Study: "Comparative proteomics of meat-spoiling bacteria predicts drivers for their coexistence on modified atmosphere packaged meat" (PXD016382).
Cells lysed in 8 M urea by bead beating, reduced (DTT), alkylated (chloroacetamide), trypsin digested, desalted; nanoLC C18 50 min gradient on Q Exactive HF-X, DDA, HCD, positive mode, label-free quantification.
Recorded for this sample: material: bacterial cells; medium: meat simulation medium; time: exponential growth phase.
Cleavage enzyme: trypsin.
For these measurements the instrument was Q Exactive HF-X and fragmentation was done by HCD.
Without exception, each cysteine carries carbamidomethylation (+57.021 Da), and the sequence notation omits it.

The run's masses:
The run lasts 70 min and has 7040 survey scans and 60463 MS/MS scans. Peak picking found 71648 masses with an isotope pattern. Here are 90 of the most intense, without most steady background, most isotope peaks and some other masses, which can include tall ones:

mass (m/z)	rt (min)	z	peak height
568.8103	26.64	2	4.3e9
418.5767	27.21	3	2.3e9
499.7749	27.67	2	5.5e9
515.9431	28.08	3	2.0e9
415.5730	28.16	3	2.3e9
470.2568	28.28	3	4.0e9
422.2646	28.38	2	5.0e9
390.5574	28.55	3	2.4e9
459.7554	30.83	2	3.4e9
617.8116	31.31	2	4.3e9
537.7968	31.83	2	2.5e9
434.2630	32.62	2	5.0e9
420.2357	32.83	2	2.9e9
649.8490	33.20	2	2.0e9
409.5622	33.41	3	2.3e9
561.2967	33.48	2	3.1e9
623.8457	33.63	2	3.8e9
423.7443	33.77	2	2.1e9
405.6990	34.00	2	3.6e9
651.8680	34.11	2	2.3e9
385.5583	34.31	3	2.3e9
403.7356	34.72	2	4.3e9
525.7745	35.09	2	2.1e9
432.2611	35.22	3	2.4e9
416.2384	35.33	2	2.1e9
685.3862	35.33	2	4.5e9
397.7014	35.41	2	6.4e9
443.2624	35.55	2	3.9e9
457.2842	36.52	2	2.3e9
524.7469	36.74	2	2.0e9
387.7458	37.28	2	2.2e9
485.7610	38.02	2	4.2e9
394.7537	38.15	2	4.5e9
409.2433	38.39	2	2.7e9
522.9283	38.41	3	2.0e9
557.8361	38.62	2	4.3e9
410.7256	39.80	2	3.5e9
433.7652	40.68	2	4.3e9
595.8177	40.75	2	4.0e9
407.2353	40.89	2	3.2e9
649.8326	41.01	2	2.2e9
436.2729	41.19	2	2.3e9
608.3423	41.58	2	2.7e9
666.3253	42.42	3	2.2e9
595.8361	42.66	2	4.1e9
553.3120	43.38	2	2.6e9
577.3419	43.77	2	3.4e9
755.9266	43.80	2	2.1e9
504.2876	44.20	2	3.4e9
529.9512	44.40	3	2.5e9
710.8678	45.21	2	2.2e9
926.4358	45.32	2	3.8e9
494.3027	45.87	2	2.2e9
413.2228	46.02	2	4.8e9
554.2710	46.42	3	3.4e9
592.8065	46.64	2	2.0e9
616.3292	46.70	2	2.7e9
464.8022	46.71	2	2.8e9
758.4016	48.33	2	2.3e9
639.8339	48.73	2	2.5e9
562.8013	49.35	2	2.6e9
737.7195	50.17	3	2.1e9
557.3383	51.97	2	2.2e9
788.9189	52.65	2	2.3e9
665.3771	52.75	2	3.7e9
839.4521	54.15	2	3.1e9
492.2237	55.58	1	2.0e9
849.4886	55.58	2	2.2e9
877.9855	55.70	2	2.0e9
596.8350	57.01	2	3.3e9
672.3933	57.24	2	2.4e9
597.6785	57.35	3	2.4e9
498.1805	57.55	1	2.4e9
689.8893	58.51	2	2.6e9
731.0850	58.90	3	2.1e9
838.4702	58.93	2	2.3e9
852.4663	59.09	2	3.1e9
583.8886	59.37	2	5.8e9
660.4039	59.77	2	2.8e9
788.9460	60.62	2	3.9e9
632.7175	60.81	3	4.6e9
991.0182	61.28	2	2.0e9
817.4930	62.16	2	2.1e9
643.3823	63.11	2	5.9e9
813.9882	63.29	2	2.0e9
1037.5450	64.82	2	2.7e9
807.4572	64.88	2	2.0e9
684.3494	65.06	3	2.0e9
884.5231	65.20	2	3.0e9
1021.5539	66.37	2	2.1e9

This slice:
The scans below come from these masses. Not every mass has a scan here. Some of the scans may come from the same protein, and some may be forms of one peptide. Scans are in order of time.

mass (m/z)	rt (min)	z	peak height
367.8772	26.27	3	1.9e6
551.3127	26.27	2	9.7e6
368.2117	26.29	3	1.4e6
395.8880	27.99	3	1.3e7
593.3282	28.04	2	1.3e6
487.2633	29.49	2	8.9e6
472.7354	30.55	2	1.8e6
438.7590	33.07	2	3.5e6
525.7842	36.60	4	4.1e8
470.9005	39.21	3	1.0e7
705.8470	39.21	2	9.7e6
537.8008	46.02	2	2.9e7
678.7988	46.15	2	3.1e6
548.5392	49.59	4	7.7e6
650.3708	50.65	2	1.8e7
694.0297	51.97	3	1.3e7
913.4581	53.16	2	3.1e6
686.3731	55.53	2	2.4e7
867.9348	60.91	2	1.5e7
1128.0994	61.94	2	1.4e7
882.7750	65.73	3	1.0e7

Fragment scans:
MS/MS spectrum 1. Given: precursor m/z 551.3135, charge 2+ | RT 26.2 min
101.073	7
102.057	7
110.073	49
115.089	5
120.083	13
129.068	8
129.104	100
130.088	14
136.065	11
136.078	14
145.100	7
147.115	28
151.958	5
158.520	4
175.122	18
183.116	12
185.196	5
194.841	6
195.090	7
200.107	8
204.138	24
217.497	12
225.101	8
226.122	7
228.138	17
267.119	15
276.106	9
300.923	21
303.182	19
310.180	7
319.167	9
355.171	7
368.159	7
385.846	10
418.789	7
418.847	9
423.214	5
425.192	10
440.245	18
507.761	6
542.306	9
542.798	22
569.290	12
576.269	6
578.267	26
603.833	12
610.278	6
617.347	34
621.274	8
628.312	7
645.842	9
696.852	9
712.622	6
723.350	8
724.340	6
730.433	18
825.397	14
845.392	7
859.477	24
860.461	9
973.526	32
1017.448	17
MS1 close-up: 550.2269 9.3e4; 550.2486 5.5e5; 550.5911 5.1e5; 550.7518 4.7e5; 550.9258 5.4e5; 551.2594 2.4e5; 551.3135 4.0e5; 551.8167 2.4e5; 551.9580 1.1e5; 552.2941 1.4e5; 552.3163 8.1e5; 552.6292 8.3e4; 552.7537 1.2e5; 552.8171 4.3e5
Leading candidate: KNEISVQGAR (prob. 99%)
Source protein: UvrABC system protein A (uvrA, A0A2X0SCH9)
Assigned peaks:
* 101.073 = Imm-Q
* 102.057 = Imm-E
* 175.122 = y1
* 226.122 = b2-17
* 303.182 = y3
* 355.171 = b3-17
* 542.306 = p-18^2+
* 542.798 = p-17^2+
* 617.347 = y6
* 730.433 = y7
* 859.477 = y8
* 973.526 = y9

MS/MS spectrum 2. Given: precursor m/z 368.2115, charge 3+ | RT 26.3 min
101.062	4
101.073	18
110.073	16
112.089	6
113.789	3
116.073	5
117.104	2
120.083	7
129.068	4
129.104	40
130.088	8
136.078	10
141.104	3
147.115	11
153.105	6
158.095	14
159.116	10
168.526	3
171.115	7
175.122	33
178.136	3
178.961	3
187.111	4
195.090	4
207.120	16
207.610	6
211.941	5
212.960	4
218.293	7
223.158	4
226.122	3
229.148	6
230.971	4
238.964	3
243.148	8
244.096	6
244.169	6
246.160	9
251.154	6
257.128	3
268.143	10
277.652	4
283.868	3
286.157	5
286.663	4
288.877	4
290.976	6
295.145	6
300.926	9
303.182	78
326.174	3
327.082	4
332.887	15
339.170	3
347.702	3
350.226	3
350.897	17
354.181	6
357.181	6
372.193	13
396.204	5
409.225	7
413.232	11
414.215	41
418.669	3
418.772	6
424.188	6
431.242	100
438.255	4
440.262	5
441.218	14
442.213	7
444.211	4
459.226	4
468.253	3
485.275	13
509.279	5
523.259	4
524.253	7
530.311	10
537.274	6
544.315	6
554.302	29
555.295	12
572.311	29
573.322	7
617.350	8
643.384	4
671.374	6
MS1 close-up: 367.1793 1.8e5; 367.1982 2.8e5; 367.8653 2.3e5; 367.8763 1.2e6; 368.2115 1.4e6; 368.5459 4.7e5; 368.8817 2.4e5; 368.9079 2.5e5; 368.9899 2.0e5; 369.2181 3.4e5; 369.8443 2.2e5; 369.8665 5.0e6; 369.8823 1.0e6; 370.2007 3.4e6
Leading candidate: KNEISVQGAR selected as M+1 (prob. 99%)
Source protein: UvrABC system protein A (uvrA, A0A2X0SCH9)
Assigned peaks:
* 101.073 = Imm-Q
* 112.089 = Imm-R-17
* 129.068 = internal GA
* 158.095 = y1-17
* 159.116 = internal SV-28
* 175.122 = y1
* 187.111 = internal SV
* 207.610 = y4-17^2+
* 226.122 = b2-17
* 243.148 = b2
* 244.096 = internal NE
* 246.160 = y2
* 257.128 = internal QGA
* 277.652 = b5-18^2+
* 286.157 = y3-17
* 286.663 = b5^2+
* 303.182 = y3
* 339.170 = internal NEI-18
* 354.181 = b3-18
* 357.181 = internal NEI
* 372.193 = b3
* 413.232 = y4-18
* 414.215 = y4-17
* 431.242 = y4
* 468.253 = b4-17
* 485.275 = b4
* 530.311 = y5
* 544.315 = a5
* 554.302 = b5-18
* 572.311 = b5
* 617.350 = y6
* 643.384 = a6
* 671.374 = b6

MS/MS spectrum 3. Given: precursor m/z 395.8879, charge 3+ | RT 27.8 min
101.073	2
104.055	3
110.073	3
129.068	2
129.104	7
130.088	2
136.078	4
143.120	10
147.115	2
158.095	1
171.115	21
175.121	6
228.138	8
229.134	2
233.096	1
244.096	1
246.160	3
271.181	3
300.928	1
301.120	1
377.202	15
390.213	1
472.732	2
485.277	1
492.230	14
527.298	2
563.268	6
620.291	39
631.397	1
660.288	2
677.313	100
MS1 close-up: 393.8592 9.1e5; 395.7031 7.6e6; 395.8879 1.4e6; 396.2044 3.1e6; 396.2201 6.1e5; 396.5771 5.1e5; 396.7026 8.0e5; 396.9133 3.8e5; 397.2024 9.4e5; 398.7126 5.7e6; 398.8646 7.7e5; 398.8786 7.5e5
Leading candidate: KITGMEHIEK (prob. 60%); anything else (prob. 40%)
Source protein: UvrABC system protein A (uvrA, A0A2X0SCH9), if the peptide is right
Assigned peaks:
* 104.055 = Imm-M
* 110.073 = Imm-H
* 130.088 = y1-17
* 147.115 = y1
* 390.213 = p-17^3+
* 472.732 = y8^2+

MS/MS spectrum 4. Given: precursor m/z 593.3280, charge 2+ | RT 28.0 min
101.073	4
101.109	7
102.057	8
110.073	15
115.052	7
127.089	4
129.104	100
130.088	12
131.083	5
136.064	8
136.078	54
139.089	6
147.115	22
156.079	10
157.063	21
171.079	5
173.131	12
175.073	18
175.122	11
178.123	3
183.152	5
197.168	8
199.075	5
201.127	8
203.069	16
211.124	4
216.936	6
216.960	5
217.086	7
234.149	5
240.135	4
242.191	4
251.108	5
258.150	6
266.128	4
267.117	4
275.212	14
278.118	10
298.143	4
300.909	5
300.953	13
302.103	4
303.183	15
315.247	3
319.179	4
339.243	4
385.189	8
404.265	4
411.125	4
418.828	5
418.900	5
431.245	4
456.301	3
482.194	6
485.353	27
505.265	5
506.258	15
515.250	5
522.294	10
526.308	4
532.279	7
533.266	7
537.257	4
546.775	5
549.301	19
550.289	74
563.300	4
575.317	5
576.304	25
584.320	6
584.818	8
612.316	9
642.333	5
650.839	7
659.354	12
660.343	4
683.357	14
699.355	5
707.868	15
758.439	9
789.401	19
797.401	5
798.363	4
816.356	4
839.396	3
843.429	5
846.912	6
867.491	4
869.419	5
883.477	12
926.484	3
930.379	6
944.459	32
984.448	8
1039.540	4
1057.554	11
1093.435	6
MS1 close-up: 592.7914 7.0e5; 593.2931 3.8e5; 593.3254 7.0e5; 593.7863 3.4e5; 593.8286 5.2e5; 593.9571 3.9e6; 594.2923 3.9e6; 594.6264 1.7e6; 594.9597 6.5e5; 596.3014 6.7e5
Leading candidate: KITGMEHIEK (prob. 90%)
Source protein: UvrABC system protein A (uvrA, A0A2X0SCH9)
Assigned peaks:
* 101.109 = a1
* 102.057 = Imm-E
* 110.073 = Imm-H
* 129.104 = y1-18
* 130.088 = y1-17
* 147.115 = y1
* 242.191 = b2
* 258.150 = y2-18
* 315.247 = a3
* 319.179 = y5-18^2+
* 385.189 = y6-17^2+
* 526.308 = y4
* 584.320 = p-18^2+
* 584.818 = p-17^2+
* 642.333 = b6-18
* 660.343 = b6
* 797.401 = b7
* 843.429 = y7
* 944.459 = y8
* 1039.540 = b9
* 1057.554 = y9

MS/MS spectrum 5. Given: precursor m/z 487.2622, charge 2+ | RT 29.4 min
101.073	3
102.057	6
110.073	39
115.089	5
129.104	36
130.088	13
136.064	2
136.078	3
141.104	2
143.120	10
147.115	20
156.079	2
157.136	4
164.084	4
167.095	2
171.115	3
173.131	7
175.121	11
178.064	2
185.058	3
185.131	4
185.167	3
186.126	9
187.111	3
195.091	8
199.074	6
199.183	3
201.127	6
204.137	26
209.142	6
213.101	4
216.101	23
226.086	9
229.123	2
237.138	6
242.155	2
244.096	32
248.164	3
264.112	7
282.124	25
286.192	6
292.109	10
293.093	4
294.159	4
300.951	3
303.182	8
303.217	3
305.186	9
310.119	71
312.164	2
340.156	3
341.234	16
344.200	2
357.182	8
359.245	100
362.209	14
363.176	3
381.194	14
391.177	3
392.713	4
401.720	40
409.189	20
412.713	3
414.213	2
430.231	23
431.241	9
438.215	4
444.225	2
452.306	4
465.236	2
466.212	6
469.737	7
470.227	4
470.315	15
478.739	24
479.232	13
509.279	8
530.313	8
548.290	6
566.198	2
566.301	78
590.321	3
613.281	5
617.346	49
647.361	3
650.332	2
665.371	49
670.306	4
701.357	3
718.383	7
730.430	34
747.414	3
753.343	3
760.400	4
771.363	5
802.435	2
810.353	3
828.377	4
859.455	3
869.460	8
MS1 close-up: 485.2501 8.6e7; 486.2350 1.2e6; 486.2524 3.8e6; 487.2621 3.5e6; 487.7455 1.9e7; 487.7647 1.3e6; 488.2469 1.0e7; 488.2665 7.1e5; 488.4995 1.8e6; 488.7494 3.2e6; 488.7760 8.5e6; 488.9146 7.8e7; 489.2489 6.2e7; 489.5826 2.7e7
Compared with scan 1, the neutral mass is about 128.10 Da lighter. Shared peaks include that scan's y1, y3, y6 and y7.
Leading candidate: NEISVQGAR (prob. 99%)
Source protein: UvrABC system protein A (uvrA, A0A2X0SCH9)
Assigned peaks:
* 101.073 = Imm-Q
* 102.057 = Imm-E
* 175.121 = y1
* 216.101 = a2
* 226.086 = b2-18
* 244.096 = b2
* 303.182 = y3
* 340.156 = b3-17
* 357.182 = b3
* 414.213 = y4-17
* 431.241 = y4
* 530.313 = y5
* 617.346 = y6
* 730.430 = y7

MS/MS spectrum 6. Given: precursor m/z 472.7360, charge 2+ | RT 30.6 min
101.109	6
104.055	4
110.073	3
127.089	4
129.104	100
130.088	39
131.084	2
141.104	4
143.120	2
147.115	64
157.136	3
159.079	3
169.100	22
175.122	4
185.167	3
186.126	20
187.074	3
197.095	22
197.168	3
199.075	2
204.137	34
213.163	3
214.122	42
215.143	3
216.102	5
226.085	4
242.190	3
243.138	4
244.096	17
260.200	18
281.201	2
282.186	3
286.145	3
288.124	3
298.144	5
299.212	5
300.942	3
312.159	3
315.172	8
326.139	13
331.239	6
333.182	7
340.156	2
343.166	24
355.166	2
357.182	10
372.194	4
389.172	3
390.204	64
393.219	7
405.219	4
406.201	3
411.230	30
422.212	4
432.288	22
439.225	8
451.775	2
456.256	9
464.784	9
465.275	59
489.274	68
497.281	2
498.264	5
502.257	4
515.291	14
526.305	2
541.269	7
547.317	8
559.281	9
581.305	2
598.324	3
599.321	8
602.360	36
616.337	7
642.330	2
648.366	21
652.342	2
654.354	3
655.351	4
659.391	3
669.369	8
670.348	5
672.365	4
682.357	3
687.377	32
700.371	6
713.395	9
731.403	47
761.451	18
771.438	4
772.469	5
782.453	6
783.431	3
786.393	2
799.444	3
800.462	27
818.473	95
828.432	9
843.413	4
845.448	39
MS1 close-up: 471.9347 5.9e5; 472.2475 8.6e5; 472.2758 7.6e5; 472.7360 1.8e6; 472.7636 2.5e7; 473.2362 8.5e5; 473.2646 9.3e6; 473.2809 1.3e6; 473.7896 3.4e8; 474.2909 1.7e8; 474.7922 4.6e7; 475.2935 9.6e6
Against scan 4, this peptide measures about 241.18 Da lighter. The peaks in common include that scan's y1, y4 and y7.
Leading candidate: TGMEHIEK (prob. 50%); TGMEHEIK (prob. 5%); anything else (prob. 45%)
Source protein: UvrABC system protein A (uvrA, A0A2X0SCH9), if the peptide is right
Assigned peaks for the leading candidate:
* 101.109 = Imm-K
* 104.055 = Imm-M
* 110.073 = Imm-H
* 129.104 = y1-18
* 130.088 = y1-17
* 131.084 = a2
* 147.115 = y1
* 159.079 = b2
* 422.212 = y7^2+
* 526.305 = y4
* 655.351 = y5
* 786.393 = y6
* 843.413 = y7

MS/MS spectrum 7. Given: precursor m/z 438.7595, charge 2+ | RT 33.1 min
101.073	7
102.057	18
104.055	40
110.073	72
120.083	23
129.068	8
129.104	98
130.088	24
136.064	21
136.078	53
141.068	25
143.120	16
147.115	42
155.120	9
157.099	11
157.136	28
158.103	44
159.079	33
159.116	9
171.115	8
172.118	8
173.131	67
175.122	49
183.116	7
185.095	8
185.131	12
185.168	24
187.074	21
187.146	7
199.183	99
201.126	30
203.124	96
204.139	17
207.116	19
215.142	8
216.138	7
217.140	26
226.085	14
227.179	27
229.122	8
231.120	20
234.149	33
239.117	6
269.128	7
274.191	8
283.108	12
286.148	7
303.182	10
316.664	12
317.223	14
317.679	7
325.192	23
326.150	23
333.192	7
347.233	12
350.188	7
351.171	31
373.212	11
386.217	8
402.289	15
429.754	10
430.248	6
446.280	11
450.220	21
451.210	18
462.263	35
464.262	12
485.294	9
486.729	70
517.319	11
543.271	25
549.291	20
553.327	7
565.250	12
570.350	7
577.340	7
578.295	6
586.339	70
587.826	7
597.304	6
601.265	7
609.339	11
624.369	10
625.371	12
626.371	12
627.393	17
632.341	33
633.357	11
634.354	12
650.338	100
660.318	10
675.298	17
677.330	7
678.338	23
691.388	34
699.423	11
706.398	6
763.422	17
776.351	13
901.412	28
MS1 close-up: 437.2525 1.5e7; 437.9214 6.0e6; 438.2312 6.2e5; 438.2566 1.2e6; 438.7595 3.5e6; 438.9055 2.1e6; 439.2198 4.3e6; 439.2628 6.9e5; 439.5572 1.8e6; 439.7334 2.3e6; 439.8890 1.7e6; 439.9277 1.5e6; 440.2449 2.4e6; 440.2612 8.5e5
Leading candidate: LLTVM[Oxidation]QR (prob. 99%)
Source protein: UvrABC system protein A (uvrA, A0A2X0SCH9)
Assigned peaks:
* 101.073 = Imm-Q
* 104.055 = Imm-M
* 175.122 = y1
* 199.183 = a2
* 227.179 = b2
* 303.182 = y2
* 316.664 = y5-18^2+
* 373.212 = y6-18^2+
* 386.217 = y3-64
* 429.754 = p-18^2+
* 430.248 = p-17^2+
* 450.220 = y3
* 485.294 = y4-64
* 549.291 = y4
* 586.339 = y5-64
* 650.338 = y5
* 699.423 = y6-64
* 763.422 = y6

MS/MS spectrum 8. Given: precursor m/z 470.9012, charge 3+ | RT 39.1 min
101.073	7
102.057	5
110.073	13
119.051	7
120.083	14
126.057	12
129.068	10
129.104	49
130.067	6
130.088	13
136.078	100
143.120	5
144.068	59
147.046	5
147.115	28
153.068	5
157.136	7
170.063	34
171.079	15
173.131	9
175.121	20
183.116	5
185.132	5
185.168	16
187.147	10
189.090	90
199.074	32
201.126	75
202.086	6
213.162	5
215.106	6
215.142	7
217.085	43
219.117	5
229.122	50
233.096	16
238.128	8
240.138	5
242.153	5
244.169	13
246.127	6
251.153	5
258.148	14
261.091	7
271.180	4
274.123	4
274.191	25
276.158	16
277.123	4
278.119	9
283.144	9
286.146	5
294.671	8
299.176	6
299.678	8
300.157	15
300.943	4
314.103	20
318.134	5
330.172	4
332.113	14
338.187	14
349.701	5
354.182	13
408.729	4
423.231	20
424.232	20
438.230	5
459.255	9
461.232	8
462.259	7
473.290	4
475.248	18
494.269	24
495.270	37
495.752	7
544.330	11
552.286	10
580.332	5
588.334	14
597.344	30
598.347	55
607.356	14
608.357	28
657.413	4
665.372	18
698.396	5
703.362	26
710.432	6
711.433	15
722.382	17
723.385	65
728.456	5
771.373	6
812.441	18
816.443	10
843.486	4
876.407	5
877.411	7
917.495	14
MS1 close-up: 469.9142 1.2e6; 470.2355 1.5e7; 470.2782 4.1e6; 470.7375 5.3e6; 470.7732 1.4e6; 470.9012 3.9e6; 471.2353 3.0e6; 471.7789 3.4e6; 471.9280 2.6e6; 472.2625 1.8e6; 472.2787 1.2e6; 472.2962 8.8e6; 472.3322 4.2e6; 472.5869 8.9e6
Leading candidate: YNSETLDIHYR (prob. 99%)
Source protein: UvrABC system protein A (uvrA, A0A2X0SCH9)
Assigned peaks:
* 102.057 = Imm-E
* 110.073 = Imm-H
* 136.078 = Imm-Y
* 175.121 = y1
* 238.128 = y3^2+
* 261.091 = b2-17
* 278.119 = b2
* 294.671 = y4^2+
* 338.187 = y2
* 408.729 = y6^2+
* 459.255 = y7^2+
* 475.248 = y3
* 588.334 = y4
* 703.362 = y5
* 816.443 = y6
* 917.495 = y7
Likely also present: DTDLAFEK/2 at m/z 469.73, with y1 147.115, b2 217.085, y2 276.158, b3 332.113, y3 423.231, y4 494.269, y5 607.356, y6 722.382

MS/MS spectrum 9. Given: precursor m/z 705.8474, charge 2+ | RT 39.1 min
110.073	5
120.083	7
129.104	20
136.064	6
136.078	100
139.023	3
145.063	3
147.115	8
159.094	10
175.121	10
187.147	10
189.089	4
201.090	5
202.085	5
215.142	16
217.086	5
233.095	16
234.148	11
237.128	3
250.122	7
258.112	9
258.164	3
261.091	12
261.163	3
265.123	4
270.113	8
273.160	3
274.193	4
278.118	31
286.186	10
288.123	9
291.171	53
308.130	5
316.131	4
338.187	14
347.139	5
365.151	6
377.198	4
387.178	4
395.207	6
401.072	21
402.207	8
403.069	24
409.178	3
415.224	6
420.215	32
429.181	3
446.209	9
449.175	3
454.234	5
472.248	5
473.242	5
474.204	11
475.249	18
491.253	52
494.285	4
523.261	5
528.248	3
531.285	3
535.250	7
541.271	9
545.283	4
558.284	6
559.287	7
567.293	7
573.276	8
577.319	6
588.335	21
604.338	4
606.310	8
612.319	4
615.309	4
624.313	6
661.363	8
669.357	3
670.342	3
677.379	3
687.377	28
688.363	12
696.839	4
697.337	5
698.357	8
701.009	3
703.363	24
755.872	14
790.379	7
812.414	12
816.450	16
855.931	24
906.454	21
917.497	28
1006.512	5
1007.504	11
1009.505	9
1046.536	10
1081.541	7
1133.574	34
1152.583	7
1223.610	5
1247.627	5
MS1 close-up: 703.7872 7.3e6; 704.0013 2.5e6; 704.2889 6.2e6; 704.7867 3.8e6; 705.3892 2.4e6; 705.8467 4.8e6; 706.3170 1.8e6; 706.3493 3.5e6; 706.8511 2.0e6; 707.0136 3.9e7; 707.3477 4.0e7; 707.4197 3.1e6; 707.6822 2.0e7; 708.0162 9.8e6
Same neutral mass as scan 8, in a different charge state and at about the same time. Recurring here: scan 8's b2, y1, y2, y3, y4, y5, y6 and y7.
Leading candidate: YNSETLDIHYR (prob. 99%)
Source protein: UvrABC system protein A (uvrA, A0A2X0SCH9)
Assigned peaks:
* 110.073 = Imm-H
* 136.078 = Imm-Y
* 175.121 = y1
* 250.122 = a2
* 261.091 = b2-17
* 278.118 = b2
* 338.187 = y2
* 347.139 = b3-18
* 365.151 = b3
* 475.249 = y3
* 528.248 = b9-18^2+
* 558.284 = y9-18^2+
* 567.293 = y9^2+
* 588.335 = y4
* 615.309 = y10-18^2+
* 624.313 = y10^2+
* 696.839 = p-18^2+
* 697.337 = p-17^2+
* 703.363 = y5
* 816.450 = y6
* 917.497 = y7
* 1046.536 = y8
* 1133.574 = y9
* 1247.627 = y10

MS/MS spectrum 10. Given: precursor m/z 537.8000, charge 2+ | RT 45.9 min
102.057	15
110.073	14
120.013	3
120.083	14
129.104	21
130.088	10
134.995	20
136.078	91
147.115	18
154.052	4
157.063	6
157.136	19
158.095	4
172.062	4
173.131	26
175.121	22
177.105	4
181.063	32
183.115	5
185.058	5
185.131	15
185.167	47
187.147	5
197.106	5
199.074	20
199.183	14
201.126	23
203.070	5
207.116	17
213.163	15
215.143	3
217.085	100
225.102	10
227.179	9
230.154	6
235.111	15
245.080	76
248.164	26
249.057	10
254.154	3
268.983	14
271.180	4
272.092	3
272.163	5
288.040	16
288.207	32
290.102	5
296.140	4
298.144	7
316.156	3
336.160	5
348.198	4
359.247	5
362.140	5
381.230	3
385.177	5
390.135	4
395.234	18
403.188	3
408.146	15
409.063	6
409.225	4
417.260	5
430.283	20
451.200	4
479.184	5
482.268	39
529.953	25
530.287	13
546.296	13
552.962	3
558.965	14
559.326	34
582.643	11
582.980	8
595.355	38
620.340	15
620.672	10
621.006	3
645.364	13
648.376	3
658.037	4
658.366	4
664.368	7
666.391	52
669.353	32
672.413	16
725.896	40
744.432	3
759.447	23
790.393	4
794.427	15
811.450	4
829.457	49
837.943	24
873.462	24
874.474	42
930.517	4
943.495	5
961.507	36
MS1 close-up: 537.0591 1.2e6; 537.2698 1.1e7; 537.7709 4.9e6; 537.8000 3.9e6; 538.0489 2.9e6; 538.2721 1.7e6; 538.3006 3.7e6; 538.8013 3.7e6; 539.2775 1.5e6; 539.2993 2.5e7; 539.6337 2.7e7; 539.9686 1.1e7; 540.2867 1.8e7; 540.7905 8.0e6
Leading candidate: LSDSLEAALR (prob. 99%)
Source protein: UvrABC system protein A (uvrA, A0A2X0SCH9)
Assigned peaks:
* 102.057 = Imm-E
* 158.095 = y1-17
* 173.131 = a2
* 175.121 = y1
* 183.115 = b2-18
* 201.126 = b2
* 271.180 = y2-17
* 288.207 = y2
* 298.144 = b3-18
* 316.156 = b3
* 359.247 = y3
* 385.177 = b4-18
* 403.188 = b4
* 430.283 = y4
* 559.326 = y5
* 672.413 = y6
* 759.447 = y7
* 874.474 = y8
* 943.495 = y9-18
* 961.507 = y9
Likely also present: DEYALSFTK/2 at m/z 537.27, with y1 147.115, b2 245.080, y2 248.164, y3 395.234, b3 408.146, b4 479.184, y4 482.268, y5 595.355, y6 666.391, y7 829.457

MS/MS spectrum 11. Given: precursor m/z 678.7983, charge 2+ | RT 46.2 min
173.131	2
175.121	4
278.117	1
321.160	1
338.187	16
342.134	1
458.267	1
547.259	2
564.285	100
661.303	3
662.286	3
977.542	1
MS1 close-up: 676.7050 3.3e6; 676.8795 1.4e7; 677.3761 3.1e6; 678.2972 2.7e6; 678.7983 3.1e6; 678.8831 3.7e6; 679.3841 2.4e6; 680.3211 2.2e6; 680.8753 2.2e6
Leading candidate: MDETQWENFR selected as M+1 (prob. 50%); anything else (prob. 50%)
Source protein: Uncharacterized protein (BTBSAS_10031, A0A1D2KNQ8), if the peptide is right
Assigned peaks:
* 175.121 = y1
* 547.259 = y4-18

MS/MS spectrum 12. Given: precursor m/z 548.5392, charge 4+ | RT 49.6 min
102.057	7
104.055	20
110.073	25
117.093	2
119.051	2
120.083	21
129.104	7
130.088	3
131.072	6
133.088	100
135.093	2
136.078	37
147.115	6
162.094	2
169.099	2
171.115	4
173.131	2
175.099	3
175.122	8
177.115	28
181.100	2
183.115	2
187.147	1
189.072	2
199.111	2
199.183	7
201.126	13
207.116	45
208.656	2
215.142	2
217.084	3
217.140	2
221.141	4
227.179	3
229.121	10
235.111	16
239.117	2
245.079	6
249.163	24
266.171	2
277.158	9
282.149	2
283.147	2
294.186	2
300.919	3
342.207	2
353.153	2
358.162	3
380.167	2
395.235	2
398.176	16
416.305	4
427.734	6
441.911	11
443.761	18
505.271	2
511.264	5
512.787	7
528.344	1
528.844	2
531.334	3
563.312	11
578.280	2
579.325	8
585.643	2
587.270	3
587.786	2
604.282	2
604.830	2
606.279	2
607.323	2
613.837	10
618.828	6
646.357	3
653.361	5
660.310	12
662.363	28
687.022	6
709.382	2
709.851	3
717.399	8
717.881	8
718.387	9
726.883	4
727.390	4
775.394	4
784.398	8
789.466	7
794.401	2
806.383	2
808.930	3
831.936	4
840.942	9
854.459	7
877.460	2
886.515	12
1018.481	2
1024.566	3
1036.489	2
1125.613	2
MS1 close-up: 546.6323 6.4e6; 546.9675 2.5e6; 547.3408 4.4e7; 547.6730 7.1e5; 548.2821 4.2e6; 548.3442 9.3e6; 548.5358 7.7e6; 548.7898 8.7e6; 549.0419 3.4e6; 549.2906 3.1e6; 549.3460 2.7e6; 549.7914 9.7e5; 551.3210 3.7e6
Leading candidate: SFYILDEPTTGLHADDIKR (prob. 99%)
Source protein: UvrABC system protein A (uvrA, A0A2X0SCH9)
Assigned peaks:
* 102.057 = Imm-E
* 110.073 = Imm-H
* 120.083 = Imm-F
* 136.078 = Imm-Y
* 171.115 = internal GL
* 175.122 = y1
* 181.100 = internal PT-18
* 199.111 = internal PT
* 199.183 = internal IL-28
* 201.126 = internal LD-28
* 207.116 = a2
* 208.656 = y3^2+
* 217.084 = internal DE-28
* 227.179 = internal IL
* 229.121 = internal LD
* 235.111 = b2
* 245.079 = internal DE
* 249.163 = internal YI-28
* 266.171 = y4^2+
* 277.158 = internal YI
* 342.207 = internal ILD
* 380.167 = b3-18
* 398.176 = b3
* 416.305 = y3
* 427.734 = y7^2+
* 441.911 = y12^3+
* 505.271 = internal YILD
* 511.264 = b4
* 512.787 = y9^2+
* 531.334 = y4
* 563.312 = y10^2+
* 604.830 = y11-18^2+
* 613.837 = y11^2+
* 646.357 = y5
* 653.361 = y12-18^2+
* 662.363 = y12^2+
* 717.399 = y6
* 717.881 = y13-18^2+
* 718.387 = y13-18^2+ iso1
* 726.883 = y13^2+
* 727.390 = y13^2+ iso1
* 775.394 = y14-18^2+
* 784.398 = y14^2+
* 831.936 = y15-18^2+
* 840.942 = y15^2+
* 854.459 = y7
* 1024.566 = y9
* 1125.613 = y10

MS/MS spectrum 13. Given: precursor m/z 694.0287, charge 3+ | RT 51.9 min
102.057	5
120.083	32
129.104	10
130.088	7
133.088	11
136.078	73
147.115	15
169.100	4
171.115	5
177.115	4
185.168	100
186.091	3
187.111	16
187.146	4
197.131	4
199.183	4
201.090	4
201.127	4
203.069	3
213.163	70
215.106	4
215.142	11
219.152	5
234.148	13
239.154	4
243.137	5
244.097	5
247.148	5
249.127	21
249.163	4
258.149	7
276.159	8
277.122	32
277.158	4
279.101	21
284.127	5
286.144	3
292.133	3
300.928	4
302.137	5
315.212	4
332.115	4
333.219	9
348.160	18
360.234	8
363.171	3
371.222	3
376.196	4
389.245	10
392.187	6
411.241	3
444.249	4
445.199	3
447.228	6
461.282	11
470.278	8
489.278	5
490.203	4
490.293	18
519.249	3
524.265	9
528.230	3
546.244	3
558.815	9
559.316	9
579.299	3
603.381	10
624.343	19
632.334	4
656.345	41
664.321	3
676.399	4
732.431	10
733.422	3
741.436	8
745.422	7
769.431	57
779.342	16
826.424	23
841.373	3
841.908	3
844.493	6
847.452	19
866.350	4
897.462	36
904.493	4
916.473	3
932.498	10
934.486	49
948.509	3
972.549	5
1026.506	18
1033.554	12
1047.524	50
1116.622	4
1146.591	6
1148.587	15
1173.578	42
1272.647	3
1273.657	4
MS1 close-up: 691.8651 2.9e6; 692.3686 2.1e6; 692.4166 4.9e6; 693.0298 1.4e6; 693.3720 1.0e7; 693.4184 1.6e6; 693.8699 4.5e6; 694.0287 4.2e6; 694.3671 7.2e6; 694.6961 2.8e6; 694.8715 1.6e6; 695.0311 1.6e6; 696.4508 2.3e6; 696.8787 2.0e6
Leading candidate: VRVDGELYDVSDEITLEK (prob. 99%)
Source protein: UvrABC system protein A (uvrA, A0A2X0SCH9)
Assigned peaks:
* 102.057 = Imm-E
* 120.083 = b2-17^2+
* 129.104 = y1-18
* 130.088 = y1-17
* 136.078 = Imm-Y
* 147.115 = y1
* 239.154 = b2-17
* 258.149 = y2-18
* 276.159 = y2
* 284.127 = internal DVS-18
* 302.137 = internal DVS
* 332.115 = internal SDE
* 389.245 = y3
* 392.187 = internal LYD
* 445.199 = internal SDEI
* 470.278 = b4
* 490.293 = y4
* 524.265 = b9^2+
* 603.381 = y5
* 656.345 = b6
* 741.436 = a7
* 769.431 = b7
* 847.452 = y7
* 916.473 = y8-18
* 932.498 = b8
* 934.486 = y8
* 1033.554 = y9
* 1047.524 = b9
* 1146.591 = b10
* 1148.587 = y10
Likely also present: IVFEAMAYQVSK/2 at m/z 693.37, with b2 213.163, y2 234.148, y3 333.219, b3 360.234, y4 461.282, b4 489.278, y5 624.343, y7 826.424, y8 897.462, y9 1026.506, y10 1173.578, y11 1272.647

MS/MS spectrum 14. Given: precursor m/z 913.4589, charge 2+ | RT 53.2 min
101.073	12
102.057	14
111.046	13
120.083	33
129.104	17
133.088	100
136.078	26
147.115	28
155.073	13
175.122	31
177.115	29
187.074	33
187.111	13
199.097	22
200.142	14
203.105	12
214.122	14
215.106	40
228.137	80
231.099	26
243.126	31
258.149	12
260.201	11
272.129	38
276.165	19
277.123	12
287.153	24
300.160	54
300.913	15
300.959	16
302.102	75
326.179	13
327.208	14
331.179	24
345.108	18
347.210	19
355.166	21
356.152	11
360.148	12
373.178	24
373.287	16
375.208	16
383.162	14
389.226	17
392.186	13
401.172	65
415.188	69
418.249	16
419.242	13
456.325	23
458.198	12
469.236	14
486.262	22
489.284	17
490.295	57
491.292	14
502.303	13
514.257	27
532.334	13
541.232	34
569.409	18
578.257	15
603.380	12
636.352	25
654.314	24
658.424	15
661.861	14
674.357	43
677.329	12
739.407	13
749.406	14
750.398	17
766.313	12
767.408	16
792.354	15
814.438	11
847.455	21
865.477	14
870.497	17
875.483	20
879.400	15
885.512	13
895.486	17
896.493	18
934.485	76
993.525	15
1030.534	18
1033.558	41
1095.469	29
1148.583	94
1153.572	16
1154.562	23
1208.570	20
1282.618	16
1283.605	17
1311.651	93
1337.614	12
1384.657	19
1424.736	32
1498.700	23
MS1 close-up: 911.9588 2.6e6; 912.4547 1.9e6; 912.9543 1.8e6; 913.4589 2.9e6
Leading candidate: VDGELYDVSDEITLEK selected as M+1 (prob. 99%)
Source protein: UvrABC system protein A (uvrA, A0A2X0SCH9)
Assigned peaks:
* 102.057 = Imm-E
* 129.104 = y1-18
* 136.078 = Imm-Y
* 147.115 = y1
* 187.111 = a2
* 215.106 = b2
* 258.149 = y2-18
* 272.129 = b3
* 300.160 = internal GEL
* 302.102 = internal DGE
* 373.178 = a4
* 383.162 = b4-18
* 392.186 = internal LYD
* 401.172 = b4
* 415.188 = internal DGEL
* 486.262 = a5
* 490.295 = y4
* 514.257 = b5
* 603.380 = y5
* 677.329 = b6
* 792.354 = b7
* 847.455 = y7
* 934.485 = y8
* 1033.558 = y9
* 1148.583 = y10
* 1311.651 = y11
* 1424.736 = y12

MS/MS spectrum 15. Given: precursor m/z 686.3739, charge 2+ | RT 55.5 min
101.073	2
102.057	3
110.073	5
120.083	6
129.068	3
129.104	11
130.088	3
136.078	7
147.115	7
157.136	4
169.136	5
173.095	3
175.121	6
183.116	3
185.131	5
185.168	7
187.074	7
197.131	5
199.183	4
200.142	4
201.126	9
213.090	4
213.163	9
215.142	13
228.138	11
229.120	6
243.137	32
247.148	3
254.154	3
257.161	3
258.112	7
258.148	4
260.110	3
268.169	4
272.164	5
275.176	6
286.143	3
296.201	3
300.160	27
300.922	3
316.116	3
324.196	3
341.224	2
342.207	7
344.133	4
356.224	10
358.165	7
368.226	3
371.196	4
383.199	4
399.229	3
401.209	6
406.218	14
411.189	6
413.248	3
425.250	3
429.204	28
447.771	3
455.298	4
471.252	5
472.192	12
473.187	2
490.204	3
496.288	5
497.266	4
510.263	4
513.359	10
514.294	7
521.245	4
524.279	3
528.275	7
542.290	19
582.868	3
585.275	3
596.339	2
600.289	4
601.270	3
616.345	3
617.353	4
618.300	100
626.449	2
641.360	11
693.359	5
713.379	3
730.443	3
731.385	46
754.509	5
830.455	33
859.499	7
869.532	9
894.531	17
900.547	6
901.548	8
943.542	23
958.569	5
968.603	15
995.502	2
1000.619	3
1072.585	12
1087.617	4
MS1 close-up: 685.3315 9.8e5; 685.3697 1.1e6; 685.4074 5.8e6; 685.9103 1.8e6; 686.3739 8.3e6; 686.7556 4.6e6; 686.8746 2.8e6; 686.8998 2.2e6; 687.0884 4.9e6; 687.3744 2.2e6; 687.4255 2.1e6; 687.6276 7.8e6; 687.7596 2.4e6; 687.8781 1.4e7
Leading candidate: ADIELVIPDMQK (prob. 99%)
Source protein: UvrABC system protein A (uvrA, A0A2X0SCH9)
Assigned peaks:
* 101.073 = Imm-Q
* 102.057 = Imm-E
* 129.104 = y1-18
* 130.088 = y1-17
* 147.115 = y1
* 187.074 = b2
* 201.126 = internal DI-28
* 213.090 = internal PD
* 215.142 = internal IE-28
* 229.120 = internal DI
* 243.137 = internal IE
* 258.148 = y2-17
* 260.110 = internal MQ
* 272.164 = a3
* 275.176 = y2
* 300.160 = b3
* 324.196 = internal ELV-18
* 342.207 = internal ELV
* 344.133 = internal PDM
* 356.224 = internal IEL
* 358.165 = internal DIE
* 401.209 = a4
* 406.218 = y3
* 411.189 = b4-18
* 429.204 = b4
* 471.252 = internal DIEL
* 472.192 = internal PDMQ
* 514.294 = a5
* 521.245 = y4
* 524.279 = b5-18
* 542.290 = b5
* 600.289 = y5-18
* 601.270 = y5-17
* 618.300 = y5
* 641.360 = b6
* 713.379 = y6-18
* 731.385 = y6
* 830.455 = y7
* 943.542 = y8
* 1072.585 = y9
Likely also present: LVIHGFLNPVVDQLPIKR/3 at m/z 686.76, with y1 175.121, b2 213.163, y4 513.359, y6 754.509, y7 869.532, b8 894.531, y8 968.603

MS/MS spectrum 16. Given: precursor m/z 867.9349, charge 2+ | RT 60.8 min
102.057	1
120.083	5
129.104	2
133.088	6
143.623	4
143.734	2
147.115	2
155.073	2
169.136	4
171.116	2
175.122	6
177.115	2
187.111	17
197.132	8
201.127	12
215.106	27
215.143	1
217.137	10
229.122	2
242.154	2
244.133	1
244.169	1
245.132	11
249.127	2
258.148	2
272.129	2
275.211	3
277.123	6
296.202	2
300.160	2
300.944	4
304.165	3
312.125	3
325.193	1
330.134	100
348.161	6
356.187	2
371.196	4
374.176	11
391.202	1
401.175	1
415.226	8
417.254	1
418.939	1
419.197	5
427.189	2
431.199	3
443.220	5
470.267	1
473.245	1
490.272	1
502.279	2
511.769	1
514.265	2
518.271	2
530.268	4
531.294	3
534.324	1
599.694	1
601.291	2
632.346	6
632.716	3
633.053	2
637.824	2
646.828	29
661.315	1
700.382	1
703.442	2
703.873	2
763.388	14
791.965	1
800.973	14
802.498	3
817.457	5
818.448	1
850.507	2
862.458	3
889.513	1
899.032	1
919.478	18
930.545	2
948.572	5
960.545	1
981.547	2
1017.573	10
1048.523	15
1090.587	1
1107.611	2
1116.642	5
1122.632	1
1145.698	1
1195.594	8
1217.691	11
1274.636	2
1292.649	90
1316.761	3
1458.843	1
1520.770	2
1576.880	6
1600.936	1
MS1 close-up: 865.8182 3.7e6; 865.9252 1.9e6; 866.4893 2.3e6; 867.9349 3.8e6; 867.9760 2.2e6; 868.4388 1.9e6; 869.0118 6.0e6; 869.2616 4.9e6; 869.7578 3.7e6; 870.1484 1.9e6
Leading candidate: DVDIPFEGVMTNIER (prob. 99%)
Source protein: UvrABC system protein A (uvrA, A0A2X0SCH9)
Assigned peaks:
* 102.057 = Imm-E
* 120.083 = Imm-F
* 175.122 = y1
* 187.111 = a2
* 201.127 = internal DI-28
* 215.106 = b2
* 217.137 = internal PF-28
* 229.122 = internal DI
* 245.132 = internal PF
* 249.127 = internal FE-28
* 277.123 = internal FE
* 304.165 = y2
* 312.125 = b3-18
* 330.134 = b3
* 374.176 = internal PFE
* 415.226 = a4
* 417.254 = y3
* 431.199 = internal PFEG
* 443.220 = b4
* 473.245 = internal DIPF
* 514.265 = y4-17
* 530.268 = internal PFEGV
* 531.294 = y4
* 632.346 = y5
* 637.824 = y11-18^2+
* 646.828 = y11^2+
* 661.315 = internal PFEGVM
* 763.388 = y6
* 862.458 = y7
* 919.478 = y8
* 1048.523 = y9
* 1195.594 = y10
* 1274.636 = y11-18
* 1292.649 = y11
* 1520.770 = y13

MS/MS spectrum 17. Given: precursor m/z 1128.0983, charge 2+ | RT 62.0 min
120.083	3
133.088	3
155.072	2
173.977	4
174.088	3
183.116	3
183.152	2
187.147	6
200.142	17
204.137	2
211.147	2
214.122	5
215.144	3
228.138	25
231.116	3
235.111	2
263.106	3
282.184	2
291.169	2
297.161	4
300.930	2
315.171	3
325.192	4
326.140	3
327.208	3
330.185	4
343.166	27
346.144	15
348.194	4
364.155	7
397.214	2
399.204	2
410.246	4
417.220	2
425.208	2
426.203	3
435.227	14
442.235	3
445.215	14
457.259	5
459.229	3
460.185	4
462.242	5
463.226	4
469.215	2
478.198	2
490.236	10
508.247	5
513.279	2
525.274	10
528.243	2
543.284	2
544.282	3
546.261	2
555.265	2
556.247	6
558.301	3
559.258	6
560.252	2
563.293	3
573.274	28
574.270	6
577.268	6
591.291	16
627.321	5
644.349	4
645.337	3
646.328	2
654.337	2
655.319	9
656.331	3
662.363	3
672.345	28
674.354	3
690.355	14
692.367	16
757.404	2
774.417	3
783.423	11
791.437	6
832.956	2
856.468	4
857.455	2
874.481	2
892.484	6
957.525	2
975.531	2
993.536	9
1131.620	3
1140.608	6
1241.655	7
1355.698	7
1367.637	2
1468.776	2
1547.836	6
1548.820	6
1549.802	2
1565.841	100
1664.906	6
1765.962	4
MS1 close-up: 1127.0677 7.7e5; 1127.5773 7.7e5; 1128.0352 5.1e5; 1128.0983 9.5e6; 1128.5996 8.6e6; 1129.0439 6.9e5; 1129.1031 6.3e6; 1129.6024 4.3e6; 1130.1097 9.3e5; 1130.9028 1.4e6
Leading candidate: NIDFTVPLNTFTTVTGVSGSGK (prob. 99%)
Source protein: UvrABC system protein A (uvrA, A0A2X0SCH9)
Assigned peaks:
* 120.083 = Imm-F
* 183.152 = internal PL-28
* 200.142 = a2
* 204.137 = y2
* 211.147 = internal PL
* 228.138 = b2
* 235.111 = internal DF-28
* 263.106 = internal DF
* 291.169 = y3
* 315.171 = a3
* 325.192 = internal PLN
* 326.140 = b3-17
* 330.185 = y4-18
* 343.166 = b3
* 346.144 = internal DFT-18
* 348.194 = y4
* 364.155 = internal DFT
* 417.220 = y5-18
* 435.227 = y5
* 462.242 = a4
* 463.226 = internal DFTV
* 490.236 = b4
* 563.293 = a5
* 573.274 = b5-18
* 591.291 = b5
* 662.363 = a6
* 672.345 = b6-18
* 674.354 = y8-18
* 690.355 = b6
* 692.367 = y8
* 774.417 = y16-18^2+
* 783.423 = y16^2+
* 791.437 = y9
* 832.956 = y17^2+
* 874.481 = y18-18^2+
* 892.484 = y10
* 975.531 = y11-18
* 993.536 = y11
* 1140.608 = y12
* 1241.655 = y13
* 1355.698 = y14
* 1468.776 = y15
* 1547.836 = y16-18
* 1548.820 = y16-17
* 1565.841 = y16
* 1664.906 = y17
* 1765.962 = y18

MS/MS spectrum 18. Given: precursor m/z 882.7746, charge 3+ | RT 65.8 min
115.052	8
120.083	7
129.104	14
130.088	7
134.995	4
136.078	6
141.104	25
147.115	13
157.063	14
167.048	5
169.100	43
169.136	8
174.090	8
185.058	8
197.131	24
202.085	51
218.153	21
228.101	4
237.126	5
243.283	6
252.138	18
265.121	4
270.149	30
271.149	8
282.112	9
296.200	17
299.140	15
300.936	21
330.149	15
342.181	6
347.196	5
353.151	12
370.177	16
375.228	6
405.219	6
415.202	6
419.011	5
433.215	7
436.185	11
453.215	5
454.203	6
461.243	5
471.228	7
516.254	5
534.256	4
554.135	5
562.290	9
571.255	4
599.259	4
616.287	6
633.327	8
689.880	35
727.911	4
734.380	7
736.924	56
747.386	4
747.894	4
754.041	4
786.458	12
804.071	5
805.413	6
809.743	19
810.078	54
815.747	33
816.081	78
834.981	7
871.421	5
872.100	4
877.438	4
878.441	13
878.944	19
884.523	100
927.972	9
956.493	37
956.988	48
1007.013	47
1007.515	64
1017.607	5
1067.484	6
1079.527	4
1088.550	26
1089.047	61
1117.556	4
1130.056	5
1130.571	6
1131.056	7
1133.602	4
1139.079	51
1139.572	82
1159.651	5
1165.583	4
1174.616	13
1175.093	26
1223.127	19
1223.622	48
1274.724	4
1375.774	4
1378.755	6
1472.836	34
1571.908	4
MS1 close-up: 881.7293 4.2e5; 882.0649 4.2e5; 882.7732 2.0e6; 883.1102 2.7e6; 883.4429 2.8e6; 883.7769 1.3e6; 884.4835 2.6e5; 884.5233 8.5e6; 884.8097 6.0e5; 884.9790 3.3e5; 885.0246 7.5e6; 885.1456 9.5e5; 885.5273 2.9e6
Leading candidate: SNPATYTGVFDDIRDLFTATNEAK (prob. 99%)
Source protein: UvrABC system protein A (uvrA, A0A2X0SCH9)
Assigned peaks:
* 120.083 = Imm-F
* 129.104 = y1-18
* 130.088 = y1-17
* 136.078 = Imm-Y
* 147.115 = y1
* 174.090 = a2
* 185.058 = b2-17
* 202.085 = b2
* 218.153 = y2
* 252.138 = internal PAT-18
* 270.149 = internal PAT
* 282.112 = b3-17
* 299.140 = b3
* 342.181 = a4
* 347.196 = y3
* 353.151 = b4-17
* 370.177 = b4
* 405.219 = internal TGVF
* 433.215 = internal PATY
* 453.215 = b5-18
* 454.203 = b5-17
* 461.243 = y4
* 471.228 = b5
* 562.290 = y5
* 616.287 = b6-18
* 633.327 = y6
* 689.880 = y12^2+
* 734.380 = y7
* 747.386 = y13^2+
* 747.894 = y13^2+ iso1
* 815.747 = y22^3+
* 816.081 = y22^3+ iso1
* 878.441 = y15^2+
* 878.944 = y15^2+ iso1
* 927.972 = y16^2+
* 956.493 = y17^2+
* 956.988 = y17^2+ iso1
* 1007.013 = y18^2+
* 1007.515 = y18^2+ iso1
* 1088.550 = y19^2+
* 1089.047 = y19^2+ iso1
* 1130.056 = y20-18^2+
* 1130.571 = y20-17^2+
* 1139.079 = y20^2+
* 1139.572 = y20^2+ iso1
* 1165.583 = y21-18^2+
* 1223.127 = y22^2+
* 1223.622 = y22^2+ iso1
* 1378.755 = y12

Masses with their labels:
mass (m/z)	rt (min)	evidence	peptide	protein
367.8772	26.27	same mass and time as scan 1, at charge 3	KNEISVQGAR	uvrA
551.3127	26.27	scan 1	KNEISVQGAR	uvrA
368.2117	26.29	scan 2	KNEISVQGAR selected as M+1	uvrA
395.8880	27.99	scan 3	KITGMEHIEK (uncertain)	uvrA, if the peptide is right
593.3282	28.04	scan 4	KITGMEHIEK	uvrA
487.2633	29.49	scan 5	NEISVQGAR	uvrA
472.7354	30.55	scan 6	TGMEHIEK (uncertain)	uvrA, if the peptide is right
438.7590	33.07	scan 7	LLTVM[Oxidation]QR	uvrA
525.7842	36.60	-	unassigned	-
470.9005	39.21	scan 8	YNSETLDIHYR	uvrA
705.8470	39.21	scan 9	YNSETLDIHYR	uvrA
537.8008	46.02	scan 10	LSDSLEAALR	uvrA
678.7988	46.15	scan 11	MDETQWENFR selected as M+1 (only a guess)	Uncharacterized protein (A0A1D2KNQ8), if the peptide is right
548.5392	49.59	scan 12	SFYILDEPTTGLHADDIKR	uvrA
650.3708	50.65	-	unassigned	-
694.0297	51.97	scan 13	VRVDGELYDVSDEITLEK	uvrA
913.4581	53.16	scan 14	VDGELYDVSDEITLEK selected as M+1	uvrA
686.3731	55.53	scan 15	ADIELVIPDMQK	uvrA
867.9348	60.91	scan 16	DVDIPFEGVMTNIER	uvrA
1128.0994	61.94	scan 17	NIDFTVPLNTFTTVTGVSGSGK	uvrA
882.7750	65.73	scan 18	SNPATYTGVFDDIRDLFTATNEAK	uvrA

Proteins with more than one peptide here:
- Scans 1, 2, 4, 5, 7, 8, 9, 10, 12, 13, 14, 15, 16, 17 and 18: 13 peptides of UvrABC system protein A (uvrA, A0A2X0SCH9). These scans cover residues 4-13, 180-197, 220-229, 289-300, 370-384, 625-646, 674-683, 698-721, 770-780 and 851-876 of its 956 residues. Scans 3 and 6 may belong here too.